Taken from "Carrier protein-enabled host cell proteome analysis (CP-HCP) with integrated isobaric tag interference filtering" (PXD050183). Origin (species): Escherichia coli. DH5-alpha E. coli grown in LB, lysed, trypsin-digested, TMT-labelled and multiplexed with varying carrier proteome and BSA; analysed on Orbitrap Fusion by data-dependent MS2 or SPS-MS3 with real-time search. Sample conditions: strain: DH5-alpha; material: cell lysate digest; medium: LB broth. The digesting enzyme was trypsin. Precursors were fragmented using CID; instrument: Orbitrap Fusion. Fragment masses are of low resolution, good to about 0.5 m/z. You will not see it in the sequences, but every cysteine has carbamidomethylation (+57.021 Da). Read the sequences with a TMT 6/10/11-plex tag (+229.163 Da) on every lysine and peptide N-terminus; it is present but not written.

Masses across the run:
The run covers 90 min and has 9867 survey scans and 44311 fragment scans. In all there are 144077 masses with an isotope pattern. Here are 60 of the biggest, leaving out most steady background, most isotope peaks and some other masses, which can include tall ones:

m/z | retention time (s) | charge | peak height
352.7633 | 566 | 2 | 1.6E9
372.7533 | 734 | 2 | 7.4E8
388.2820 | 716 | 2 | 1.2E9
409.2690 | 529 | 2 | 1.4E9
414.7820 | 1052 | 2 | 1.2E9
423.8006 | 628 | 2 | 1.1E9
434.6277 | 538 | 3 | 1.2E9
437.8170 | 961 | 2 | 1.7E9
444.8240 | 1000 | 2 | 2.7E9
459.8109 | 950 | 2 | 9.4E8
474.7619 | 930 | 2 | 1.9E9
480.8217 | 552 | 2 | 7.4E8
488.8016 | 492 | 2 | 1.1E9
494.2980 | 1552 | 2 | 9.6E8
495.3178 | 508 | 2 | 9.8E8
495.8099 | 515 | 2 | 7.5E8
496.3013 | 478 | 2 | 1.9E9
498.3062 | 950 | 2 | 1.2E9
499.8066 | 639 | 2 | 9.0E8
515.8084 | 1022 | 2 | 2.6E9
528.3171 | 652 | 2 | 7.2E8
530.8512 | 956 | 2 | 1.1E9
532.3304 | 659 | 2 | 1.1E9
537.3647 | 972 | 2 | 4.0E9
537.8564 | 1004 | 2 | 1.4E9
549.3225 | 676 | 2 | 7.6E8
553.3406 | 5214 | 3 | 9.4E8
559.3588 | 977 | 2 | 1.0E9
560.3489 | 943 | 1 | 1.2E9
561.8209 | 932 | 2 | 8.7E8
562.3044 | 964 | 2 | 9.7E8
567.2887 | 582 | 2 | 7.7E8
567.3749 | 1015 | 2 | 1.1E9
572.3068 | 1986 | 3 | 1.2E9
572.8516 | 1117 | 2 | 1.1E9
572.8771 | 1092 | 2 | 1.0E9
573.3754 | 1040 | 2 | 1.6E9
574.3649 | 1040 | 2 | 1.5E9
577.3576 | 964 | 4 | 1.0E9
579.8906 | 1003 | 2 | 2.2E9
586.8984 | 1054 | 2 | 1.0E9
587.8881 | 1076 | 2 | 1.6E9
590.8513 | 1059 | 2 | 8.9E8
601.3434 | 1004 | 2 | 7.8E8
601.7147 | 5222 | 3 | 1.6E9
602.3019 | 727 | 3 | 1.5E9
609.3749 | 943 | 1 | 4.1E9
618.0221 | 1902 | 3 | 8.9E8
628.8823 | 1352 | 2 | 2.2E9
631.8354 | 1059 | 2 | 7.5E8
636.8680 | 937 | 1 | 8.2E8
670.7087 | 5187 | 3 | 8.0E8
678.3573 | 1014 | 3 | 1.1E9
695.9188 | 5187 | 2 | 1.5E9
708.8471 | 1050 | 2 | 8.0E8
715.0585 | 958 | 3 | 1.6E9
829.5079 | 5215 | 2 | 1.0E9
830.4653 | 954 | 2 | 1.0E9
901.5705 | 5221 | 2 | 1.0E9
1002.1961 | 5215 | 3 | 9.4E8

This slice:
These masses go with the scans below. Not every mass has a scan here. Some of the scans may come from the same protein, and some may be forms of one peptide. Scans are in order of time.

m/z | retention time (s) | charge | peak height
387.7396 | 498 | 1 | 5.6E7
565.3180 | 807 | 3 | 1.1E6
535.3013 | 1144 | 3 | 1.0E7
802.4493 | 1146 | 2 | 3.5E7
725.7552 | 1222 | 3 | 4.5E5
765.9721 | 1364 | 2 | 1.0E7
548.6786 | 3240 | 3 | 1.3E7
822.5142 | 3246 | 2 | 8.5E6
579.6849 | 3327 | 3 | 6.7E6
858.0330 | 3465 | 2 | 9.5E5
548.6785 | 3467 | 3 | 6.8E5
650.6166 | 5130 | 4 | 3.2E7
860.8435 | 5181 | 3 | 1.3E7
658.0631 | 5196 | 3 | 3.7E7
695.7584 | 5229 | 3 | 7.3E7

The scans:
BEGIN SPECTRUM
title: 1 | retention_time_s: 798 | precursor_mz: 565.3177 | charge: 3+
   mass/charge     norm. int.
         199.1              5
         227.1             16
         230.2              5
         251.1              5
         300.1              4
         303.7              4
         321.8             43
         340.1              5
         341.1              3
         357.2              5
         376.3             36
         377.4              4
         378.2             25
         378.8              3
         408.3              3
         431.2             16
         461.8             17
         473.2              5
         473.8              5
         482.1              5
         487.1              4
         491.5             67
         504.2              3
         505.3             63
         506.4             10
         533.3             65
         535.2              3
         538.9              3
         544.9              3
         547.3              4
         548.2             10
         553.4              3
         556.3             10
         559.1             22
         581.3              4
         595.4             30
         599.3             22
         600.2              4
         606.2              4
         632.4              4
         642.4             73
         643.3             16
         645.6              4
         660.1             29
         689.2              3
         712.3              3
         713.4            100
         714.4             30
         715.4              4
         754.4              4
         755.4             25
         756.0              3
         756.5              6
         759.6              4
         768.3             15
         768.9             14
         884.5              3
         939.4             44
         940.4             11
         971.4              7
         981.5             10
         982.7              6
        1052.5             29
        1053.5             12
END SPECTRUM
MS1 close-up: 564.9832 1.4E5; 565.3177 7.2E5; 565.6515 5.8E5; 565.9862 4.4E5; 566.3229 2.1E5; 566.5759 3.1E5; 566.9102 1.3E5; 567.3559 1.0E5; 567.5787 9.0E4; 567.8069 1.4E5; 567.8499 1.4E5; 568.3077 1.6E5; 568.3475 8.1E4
Annotation: 713.4 b5, 642.4 y3, 491.5 y6^2, 505.3 y2, 939.4 b7, 321.8 y3^2, 376.3 y1, 714.4 b5 13C, 595.4 b9^2, 1052.5 b8, 660.1 b10^2, 378.2 y4^2, 755.4 y4, 599.3 b4, 643.3 y3 13C, 431.2 b2, 1053.5 b8 13C, 940.4 b7 13C, 981.5 y6, 548.2 y7^2, 506.4 y2 13C, 982.7 y6 13C, 357.2 b5^2, 600.2 b4 13C, 581.3 b4-H2O, 632.4 y9^2, 377.4 y1 13C, 884.5 y5
Leading candidate: SNPANPEIHEK
Chance of being right: 99%

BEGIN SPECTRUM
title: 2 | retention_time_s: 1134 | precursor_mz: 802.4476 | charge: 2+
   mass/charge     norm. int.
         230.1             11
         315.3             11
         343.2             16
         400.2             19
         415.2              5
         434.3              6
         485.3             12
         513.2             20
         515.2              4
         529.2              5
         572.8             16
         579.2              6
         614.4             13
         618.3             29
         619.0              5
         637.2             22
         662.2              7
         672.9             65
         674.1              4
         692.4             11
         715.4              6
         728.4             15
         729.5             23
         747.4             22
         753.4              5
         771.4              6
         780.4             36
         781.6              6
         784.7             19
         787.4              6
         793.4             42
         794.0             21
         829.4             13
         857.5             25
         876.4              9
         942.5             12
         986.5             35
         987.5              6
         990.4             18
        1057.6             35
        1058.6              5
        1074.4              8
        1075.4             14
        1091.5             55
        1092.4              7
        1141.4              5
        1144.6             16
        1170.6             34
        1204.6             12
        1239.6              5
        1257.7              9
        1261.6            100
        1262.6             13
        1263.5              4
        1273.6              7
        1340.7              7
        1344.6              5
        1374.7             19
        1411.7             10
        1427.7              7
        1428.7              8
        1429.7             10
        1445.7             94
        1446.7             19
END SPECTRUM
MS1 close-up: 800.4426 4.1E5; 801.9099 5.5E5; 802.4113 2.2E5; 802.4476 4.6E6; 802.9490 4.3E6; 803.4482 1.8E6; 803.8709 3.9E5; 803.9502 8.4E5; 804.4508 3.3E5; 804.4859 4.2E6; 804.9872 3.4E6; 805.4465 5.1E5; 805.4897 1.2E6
Annotation: 1261.6 y12, 1091.5 y10, 793.4 p-H2O^2, 986.5 b7, 1057.6 b8, 1170.6 b9, 618.3 y6, 857.5 b6, 747.4 y7, 513.2 b3, 400.2 b2, 990.4 y9, 343.2 b1, 728.4 b5, 829.4 a6, 614.4 b4, 1262.6 y12 13C, 485.3 a3, 1204.6 y11, 315.3 a1, 1411.7 b12-H2O, 1429.7 b12, 876.4 y8, 1257.7 b10, 1074.4 y10-NH3, 1092.4 y10 13C, 1340.7 b11-H2O, 434.3 y4, 987.5 b7 13C, 1239.6 b10-H2O, 1058.6 b8 13C, 529.2 y5-H2O
Leading candidate: IGITNEEAISTAR
Chance of being right: 99%

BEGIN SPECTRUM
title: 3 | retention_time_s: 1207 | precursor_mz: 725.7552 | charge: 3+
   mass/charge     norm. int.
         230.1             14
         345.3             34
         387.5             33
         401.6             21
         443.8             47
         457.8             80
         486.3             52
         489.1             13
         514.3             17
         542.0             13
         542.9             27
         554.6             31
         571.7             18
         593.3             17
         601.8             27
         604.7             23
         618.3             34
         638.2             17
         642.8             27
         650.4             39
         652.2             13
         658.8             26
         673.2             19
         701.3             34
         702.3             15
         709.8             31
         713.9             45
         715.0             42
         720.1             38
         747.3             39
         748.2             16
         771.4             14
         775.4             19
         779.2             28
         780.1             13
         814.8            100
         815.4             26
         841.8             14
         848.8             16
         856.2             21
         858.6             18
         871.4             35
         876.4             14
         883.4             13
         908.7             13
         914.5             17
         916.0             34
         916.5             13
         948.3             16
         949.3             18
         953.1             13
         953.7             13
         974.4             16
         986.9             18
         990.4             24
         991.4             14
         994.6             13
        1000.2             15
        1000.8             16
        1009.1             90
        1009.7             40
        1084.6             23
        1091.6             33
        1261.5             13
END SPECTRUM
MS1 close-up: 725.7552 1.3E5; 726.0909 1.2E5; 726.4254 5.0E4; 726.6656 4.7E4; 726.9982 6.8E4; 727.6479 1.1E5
Against scan 2, this peptide measures about 571.36 Da heavier. Shared peaks include scan 2's y6, y7, y8, y9, y10 and y12. Moved by the same mass: that scan's b1 to 914.5 (b4 here), b3 to 1084.6 (b6 here).
Annotation: 814.8 b11^2, 457.8 b4^2, 486.3 b5^2, 747.3 y7, 650.4 b8^2, 720.1 p-H2O^3, 871.4 b12^2, 618.3 y6, 345.3 b1, 916.0 y15^2, 1091.6 y10, 542.9 b6^2, 990.4 y9, 1084.6 b6, 401.6 b3^2, 593.3 b7^2, 914.5 b4, 748.2 y7 13C, 991.4 y9 13C, 876.4 y8, 1261.5 y12
Leading candidate: DKVIGITNEEAISTAR
Chance of being right: 99%

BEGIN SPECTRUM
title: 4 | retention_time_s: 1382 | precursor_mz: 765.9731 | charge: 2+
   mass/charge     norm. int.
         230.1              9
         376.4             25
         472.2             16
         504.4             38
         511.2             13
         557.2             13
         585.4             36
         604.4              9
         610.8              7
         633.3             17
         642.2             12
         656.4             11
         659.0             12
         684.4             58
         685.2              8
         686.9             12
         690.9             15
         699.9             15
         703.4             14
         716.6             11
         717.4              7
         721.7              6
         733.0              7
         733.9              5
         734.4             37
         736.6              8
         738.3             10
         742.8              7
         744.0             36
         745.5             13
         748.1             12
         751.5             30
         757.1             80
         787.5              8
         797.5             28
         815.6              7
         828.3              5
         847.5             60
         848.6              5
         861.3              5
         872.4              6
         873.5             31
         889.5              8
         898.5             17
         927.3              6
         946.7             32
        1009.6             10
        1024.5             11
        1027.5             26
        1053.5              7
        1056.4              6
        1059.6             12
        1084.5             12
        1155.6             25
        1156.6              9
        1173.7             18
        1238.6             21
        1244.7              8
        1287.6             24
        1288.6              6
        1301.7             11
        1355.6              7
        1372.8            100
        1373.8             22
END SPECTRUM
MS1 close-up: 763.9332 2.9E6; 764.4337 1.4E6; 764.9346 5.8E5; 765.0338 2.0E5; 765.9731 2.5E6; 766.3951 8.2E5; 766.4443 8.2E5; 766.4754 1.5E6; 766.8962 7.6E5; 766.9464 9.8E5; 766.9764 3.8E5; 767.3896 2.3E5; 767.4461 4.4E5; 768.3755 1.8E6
Annotation: 757.1 p-H2O^2, 847.5 y6, 684.4 b5, 504.4 y3, 734.4 y5, 585.4 b4, 946.7 y7, 797.5 b6, 1027.5 b8, 376.4 y1, 1155.6 b10, 1173.7 y9, 898.5 b7, 633.3 y4, 472.2 b3, 557.2 a4, 1059.6 y8, 1084.5 b9, 656.4 a5, 1009.6 b8-H2O, 685.2 b5 13C, 1244.7 y10, 848.6 y6 13C
Leading candidate: GANLVLTEGAK
Chance of being right: 99%

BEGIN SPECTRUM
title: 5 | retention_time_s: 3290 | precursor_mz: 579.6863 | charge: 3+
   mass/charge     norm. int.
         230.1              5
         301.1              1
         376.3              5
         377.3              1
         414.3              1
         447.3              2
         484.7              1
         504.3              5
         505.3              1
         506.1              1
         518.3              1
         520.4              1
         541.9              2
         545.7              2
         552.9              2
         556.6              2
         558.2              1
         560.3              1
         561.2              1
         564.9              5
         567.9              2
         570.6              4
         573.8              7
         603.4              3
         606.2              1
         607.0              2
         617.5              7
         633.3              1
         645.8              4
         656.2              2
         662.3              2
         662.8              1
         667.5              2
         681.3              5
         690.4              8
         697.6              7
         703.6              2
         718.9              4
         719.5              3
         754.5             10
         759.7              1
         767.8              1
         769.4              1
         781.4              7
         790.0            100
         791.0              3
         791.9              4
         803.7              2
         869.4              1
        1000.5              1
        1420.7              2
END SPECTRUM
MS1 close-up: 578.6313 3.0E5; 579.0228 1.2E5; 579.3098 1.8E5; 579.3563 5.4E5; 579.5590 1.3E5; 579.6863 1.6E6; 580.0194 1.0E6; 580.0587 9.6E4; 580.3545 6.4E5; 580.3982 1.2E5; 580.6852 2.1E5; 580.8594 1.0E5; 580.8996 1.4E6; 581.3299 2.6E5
Annotation: 617.5 b10^2, 573.8 p-H2O^3, 681.3 b12^2, 376.3 y1, 504.3 y3, 645.8 b11^2, 718.9 y12^2, 447.3 y2, 662.3 y11^2, 505.3 y3 13C, 869.4 y6, 377.3 y1 13C
Leading candidate: ALGANLVLTEGAK plus a sodium ion in place of a proton (+21.982 Da), site not determined
Chance of being right: 40%

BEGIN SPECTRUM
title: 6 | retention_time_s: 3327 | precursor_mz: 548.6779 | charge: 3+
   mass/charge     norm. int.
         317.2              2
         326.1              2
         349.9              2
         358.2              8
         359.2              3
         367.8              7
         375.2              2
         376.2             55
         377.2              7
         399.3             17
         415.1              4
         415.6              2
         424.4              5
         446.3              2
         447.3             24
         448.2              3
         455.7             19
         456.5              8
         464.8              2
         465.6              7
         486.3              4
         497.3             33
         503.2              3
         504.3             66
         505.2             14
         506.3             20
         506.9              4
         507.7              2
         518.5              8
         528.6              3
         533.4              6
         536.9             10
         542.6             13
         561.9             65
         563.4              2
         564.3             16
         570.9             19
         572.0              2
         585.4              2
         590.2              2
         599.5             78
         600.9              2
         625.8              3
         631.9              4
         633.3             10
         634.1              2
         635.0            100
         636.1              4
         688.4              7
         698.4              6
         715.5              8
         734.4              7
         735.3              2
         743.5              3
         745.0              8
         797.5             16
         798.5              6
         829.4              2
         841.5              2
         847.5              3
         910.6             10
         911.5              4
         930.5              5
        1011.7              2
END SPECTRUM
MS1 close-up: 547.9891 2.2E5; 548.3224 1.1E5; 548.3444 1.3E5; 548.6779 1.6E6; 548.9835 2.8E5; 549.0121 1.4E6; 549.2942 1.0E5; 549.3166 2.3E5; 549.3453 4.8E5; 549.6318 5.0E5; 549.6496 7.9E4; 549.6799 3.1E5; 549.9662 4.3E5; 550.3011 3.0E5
Relative to scan 4, this peptide measures about 113.08 Da heavier. Recurring here: scan 4's y1, y3, y4, y5 and y6. Shifted by that mass: that scan's b3 to 585.4 (b4 here), b4 to 698.4 (b5 here), b5 to 797.5 (b6 here), b6 to 910.6 (b7 here).
Annotation: 635.0 b11^2, 599.5 b10^2, 504.3 y3, 561.9 b9-H2O^2, 376.2 y1, 497.3 b8-H2O^2, 447.3 y2, 506.3 b8^2, 455.7 b7^2, 570.9 b9^2, 399.3 b6^2, 797.5 b6, 505.2 y3 13C, 542.6 p-H2O^3, 633.3 y4, 910.6 b7, 358.2 y1-H2O, 377.2 y1 13C, 734.4 y5, 798.5 b6 13C, 698.4 b5, 424.4 y6^2, 486.3 y3-H2O, 911.5 b7 13C, 448.2 y2 13C, 847.5 y6, 735.3 y5 13C, 634.1 y4 13C, 585.4 b4, 829.4 y6-H2O
Leading candidate: LGANLVLTEGAK
Chance of being right: 99%

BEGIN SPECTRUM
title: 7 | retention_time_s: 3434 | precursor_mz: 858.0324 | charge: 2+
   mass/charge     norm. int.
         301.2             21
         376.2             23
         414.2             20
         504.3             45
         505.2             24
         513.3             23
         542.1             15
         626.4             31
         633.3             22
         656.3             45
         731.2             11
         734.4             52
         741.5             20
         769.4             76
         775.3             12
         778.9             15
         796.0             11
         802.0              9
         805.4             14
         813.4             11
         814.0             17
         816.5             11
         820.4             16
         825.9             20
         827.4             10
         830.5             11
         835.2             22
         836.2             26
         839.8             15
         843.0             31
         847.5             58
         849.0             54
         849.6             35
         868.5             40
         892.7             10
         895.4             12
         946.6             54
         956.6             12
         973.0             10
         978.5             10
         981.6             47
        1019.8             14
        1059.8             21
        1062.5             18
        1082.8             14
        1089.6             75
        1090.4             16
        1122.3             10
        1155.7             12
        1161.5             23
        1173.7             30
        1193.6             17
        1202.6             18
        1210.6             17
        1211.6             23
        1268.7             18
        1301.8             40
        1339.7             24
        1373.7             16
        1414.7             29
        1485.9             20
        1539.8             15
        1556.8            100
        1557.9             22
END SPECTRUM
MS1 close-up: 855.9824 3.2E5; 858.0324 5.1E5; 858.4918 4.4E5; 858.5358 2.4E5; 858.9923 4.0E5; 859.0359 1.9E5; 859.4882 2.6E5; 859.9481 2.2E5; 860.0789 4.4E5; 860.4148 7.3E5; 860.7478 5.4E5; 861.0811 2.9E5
Compared with scan 6, this peptide measures about 71.04 Da heavier. Shared peaks include that scan's y1, y3, y4, y5 and y6. Moved by the same mass: scan 6's b4 to 656.3 (b5 here), b5 to 769.4 (b6 here), b6 to 868.5 (b7 here), b7 to 981.6 (b8 here).
Annotation: 769.4 b6, 847.5 y6, 849.0 p-H2O^2, 946.6 y7, 734.4 y5, 981.6 b8, 656.3 b5, 504.3 y3, 868.5 b7, 1301.8 y11, 1173.7 y9, 1414.7 y12, 1339.7 b12, 376.2 y1, 1211.6 b10, 633.3 y4, 301.2 b1, 741.5 a6, 414.2 b2, 1268.7 b11, 1193.6 b10-H2O, 1082.8 b9, 1155.7 y9-H2O
Leading candidate: ALGANLVLTEGAK
Chance of being right: 99%

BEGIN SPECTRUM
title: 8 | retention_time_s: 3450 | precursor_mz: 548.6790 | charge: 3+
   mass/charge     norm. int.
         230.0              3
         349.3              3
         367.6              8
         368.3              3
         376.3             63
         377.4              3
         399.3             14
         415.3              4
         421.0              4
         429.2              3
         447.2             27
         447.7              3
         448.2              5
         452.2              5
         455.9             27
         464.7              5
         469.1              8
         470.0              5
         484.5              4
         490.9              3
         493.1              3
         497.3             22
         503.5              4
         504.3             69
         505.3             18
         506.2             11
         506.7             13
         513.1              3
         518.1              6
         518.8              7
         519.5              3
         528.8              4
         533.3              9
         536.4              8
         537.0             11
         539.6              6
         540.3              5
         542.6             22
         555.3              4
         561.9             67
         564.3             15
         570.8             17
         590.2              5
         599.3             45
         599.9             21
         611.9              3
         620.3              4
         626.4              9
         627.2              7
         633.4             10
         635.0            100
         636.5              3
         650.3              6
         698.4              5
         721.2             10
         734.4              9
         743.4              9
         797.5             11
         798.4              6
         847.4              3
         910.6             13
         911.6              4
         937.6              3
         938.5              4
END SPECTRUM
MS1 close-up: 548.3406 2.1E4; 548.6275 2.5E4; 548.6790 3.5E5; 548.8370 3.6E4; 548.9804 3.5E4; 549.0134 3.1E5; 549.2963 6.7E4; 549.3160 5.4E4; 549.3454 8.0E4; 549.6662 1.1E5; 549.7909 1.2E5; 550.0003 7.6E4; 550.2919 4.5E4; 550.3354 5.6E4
The same precursor as scan 6, but 2 min later. Recurring here: that scan's b9^2, b10^2, b11^2, y1, y3, y4, y5 and y6.
Annotation: 635.0 b11^2, 504.3 y3, 561.9 b9-H2O^2, 376.3 y1, 599.3 b10^2, 455.9 b7^2, 542.6 p-H2O^3, 497.3 b8-H2O^2, 505.3 y3 13C, 570.8 b9^2, 399.3 b6^2, 910.6 b7, 506.7 b8^2, 797.5 b6, 633.4 y4, 734.4 y5, 798.4 b6 13C, 698.4 b5, 911.6 b7 13C, 377.4 y1 13C, 847.4 y6
Leading candidate: LGANLVLTEGAK
Chance of being right: 99%

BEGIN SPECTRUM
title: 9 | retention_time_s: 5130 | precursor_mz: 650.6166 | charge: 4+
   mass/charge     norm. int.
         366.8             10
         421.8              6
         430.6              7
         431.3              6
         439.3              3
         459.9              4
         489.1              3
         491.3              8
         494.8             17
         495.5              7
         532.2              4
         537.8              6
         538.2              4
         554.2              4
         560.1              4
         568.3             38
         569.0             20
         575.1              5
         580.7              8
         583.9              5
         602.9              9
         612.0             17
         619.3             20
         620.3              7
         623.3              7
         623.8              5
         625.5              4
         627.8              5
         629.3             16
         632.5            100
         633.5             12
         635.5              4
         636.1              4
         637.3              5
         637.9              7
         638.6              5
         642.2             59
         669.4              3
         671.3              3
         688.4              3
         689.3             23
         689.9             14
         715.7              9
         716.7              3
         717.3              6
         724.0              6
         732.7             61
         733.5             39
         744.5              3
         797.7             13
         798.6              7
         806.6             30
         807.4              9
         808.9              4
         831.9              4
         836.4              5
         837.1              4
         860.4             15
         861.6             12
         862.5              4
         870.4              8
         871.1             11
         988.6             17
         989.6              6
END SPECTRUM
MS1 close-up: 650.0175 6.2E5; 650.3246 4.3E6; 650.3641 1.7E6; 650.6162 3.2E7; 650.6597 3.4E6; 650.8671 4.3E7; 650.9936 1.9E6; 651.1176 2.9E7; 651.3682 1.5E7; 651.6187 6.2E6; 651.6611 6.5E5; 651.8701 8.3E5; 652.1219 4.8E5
Annotation: 632.5 y9^2, 732.7 y11^2, 642.2 y3, 568.3 b7^2, 806.6 y12^2, 689.3 y10^2, 619.3 b3, 494.8 b6^2, 988.6 b6, 612.0 b8^2, 860.4 b5, 366.8 b4^2, 580.7 y13^3, 870.4 y13^2, 620.3 b3 13C, 989.6 b6 13C
Leading candidate: YLLLQQFSNPANPEIHEK
Chance of being right: 99%

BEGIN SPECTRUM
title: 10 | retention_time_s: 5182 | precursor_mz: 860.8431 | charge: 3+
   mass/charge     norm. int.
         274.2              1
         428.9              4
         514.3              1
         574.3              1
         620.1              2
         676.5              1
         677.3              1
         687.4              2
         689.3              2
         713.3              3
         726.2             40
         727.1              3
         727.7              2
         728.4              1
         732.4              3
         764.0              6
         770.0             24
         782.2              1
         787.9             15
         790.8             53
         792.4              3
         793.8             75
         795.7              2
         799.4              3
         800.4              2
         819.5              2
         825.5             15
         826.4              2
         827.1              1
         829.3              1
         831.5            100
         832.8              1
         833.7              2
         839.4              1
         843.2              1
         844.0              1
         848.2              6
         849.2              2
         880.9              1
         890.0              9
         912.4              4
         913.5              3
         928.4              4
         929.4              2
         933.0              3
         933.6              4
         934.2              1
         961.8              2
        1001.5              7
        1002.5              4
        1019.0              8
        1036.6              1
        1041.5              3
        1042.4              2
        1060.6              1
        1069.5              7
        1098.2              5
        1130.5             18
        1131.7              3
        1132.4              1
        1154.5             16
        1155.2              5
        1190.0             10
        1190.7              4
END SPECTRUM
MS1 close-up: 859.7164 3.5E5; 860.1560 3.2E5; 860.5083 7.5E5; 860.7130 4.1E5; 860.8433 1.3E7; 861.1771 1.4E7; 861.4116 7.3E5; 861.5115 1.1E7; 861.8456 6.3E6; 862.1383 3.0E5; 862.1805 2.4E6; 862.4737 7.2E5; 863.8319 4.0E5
Annotation: 790.8 b11^2, 726.2 b10^2, 1130.5 y12, 1154.5 b19^2, 1190.0 b20^2, 890.0 b13^2, 1001.5 y11, 1002.5 y11 13C, 428.9 b4^2, 1131.7 y12 13C, 933.0 b14^2, 1041.5 y19^2, 620.1 b8^2
Leading candidate: GVLKPGVELVEPTSGNTGIALA
Chance of being right: 99%

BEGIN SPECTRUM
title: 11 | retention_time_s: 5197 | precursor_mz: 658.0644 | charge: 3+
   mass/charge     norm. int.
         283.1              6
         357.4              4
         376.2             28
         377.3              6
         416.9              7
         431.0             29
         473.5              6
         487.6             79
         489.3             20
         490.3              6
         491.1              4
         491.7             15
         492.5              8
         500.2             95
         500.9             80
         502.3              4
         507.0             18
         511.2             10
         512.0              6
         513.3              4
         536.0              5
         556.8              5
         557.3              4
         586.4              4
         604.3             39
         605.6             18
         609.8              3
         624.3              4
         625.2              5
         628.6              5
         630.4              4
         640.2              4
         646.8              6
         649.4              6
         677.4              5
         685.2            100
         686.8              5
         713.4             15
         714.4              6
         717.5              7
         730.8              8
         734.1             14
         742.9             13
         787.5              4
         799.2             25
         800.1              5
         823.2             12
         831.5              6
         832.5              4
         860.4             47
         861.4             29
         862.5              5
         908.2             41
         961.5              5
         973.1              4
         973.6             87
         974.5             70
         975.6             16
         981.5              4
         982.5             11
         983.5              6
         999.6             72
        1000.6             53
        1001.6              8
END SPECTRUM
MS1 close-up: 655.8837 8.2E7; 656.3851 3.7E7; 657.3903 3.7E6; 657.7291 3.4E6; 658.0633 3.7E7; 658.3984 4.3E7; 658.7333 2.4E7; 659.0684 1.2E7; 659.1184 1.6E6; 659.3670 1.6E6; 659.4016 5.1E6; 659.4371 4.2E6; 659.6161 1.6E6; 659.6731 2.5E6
Annotation: 685.2 b12^2, 500.2 y7^2 or a3, 973.6 b8, 487.6 b8^2, 999.6 y7, 1000.6 y7 13C, 860.4 b7, 604.3 y3, 861.4 b7 13C, 431.0 b7^2, 376.2 y1, 799.2 b14^2 or y14-H2O^2, 489.3 y2, 713.4 b6, 742.9 b13^2, 982.5 y7-NH3, 717.5 y4, 983.5 y7-NH3 13C, 831.5 y5, 490.3 y2 13C, 377.3 y1 13C, 714.4 b6 13C, 556.8 y8^2, 630.4 y9^2, 832.5 y5 13C, 586.4 y3-H2O
Leading candidate: QGIGAGFIPANLDLK
Chance of being right: 99%

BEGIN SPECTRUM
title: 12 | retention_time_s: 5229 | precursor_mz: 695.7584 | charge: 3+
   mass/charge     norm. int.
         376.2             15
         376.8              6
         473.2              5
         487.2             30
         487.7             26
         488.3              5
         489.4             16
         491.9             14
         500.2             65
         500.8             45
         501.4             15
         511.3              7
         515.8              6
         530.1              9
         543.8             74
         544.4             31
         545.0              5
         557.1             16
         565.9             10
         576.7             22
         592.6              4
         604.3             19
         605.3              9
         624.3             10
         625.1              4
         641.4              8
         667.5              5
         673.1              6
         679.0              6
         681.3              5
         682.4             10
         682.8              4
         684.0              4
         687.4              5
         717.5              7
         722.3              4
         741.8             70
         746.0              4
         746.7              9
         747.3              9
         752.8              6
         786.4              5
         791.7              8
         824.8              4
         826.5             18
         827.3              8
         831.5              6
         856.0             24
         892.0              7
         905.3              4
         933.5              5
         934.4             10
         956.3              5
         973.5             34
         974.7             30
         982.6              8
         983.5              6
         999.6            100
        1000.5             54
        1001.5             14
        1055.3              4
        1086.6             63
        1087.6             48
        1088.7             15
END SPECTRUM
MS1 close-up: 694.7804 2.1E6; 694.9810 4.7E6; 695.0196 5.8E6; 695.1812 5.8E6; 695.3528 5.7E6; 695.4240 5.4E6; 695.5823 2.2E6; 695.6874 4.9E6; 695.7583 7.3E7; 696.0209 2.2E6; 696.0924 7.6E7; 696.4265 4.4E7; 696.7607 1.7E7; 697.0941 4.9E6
Relative to scan 11, the neutral mass is about 113.08 Da heavier. The peaks in common include scan 11's y1, y2, y3, y4, y5, y7 and y8^2. Shifted by that mass, divided by the ion's charge: that scan's b6 to 826.5 (b7 here), b7 to 973.5 (b8 here), b7^2 to 487.2 (b8^2 here), b8 to 1086.6 (b9 here), b8^2 to 543.8 (b9^2 here).
Annotation: 999.6 y7, 543.8 b9^2, 741.8 b13^2, 500.2 a3 or y7^2, 1086.6 b9, 1000.5 y7 13C, 1087.6 b9 13C, 973.5 b8, 487.2 b8^2, 604.3 y3, 826.5 b7, 489.4 y2, 557.1 y8^2, 376.2 y1, 624.3 b4-NH3, 605.3 y3 13C, 982.6 y7-NH3, 827.3 b7 13C, 641.4 b4, 511.3 b3-NH3, 717.5 y4, 983.5 y7-NH3 13C, 831.5 y5
Leading candidate: IQGIGAGFIPANLDLK
Chance of being right: 99%

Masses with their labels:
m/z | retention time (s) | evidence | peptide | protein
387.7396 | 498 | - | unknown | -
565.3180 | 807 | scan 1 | SNPANPEIHEK | cysK
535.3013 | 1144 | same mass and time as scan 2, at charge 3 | IGITNEEAISTAR | cysK
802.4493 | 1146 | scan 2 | IGITNEEAISTAR | cysK
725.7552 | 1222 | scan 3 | DKVIGITNEEAISTAR | cysK
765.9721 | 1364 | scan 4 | GANLVLTEGAK | cysK
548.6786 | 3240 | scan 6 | LGANLVLTEGAK | cysK
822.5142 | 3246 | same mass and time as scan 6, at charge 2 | LGANLVLTEGAK | cysK
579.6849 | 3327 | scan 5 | ALGANLVLTEGAK with a sodium ion in place of a proton (+21.982 Da); the site is not settled (only a guess) | cysK, if the peptide is right
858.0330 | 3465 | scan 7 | ALGANLVLTEGAK | cysK
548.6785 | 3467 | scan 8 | LGANLVLTEGAK | cysK
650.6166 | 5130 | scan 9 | YLLLQQFSNPANPEIHEK | cysK
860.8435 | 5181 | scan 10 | GVLKPGVELVEPTSGNTGIALA | cysK
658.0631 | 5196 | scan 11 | QGIGAGFIPANLDLK | cysK
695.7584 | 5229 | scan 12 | IQGIGAGFIPANLDLK | cysK

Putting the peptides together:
- Scans 1, 2, 3, 4, 6, 7, 8, 9, 10, 11 and 12: 10 peptides of Cysteine synthase A (cysK, P0ABK6). These scans cover residues 57-78, 106-118, 138-155, 227-242 and 245-260 of its 323 residues. Scan 5 may belong here too.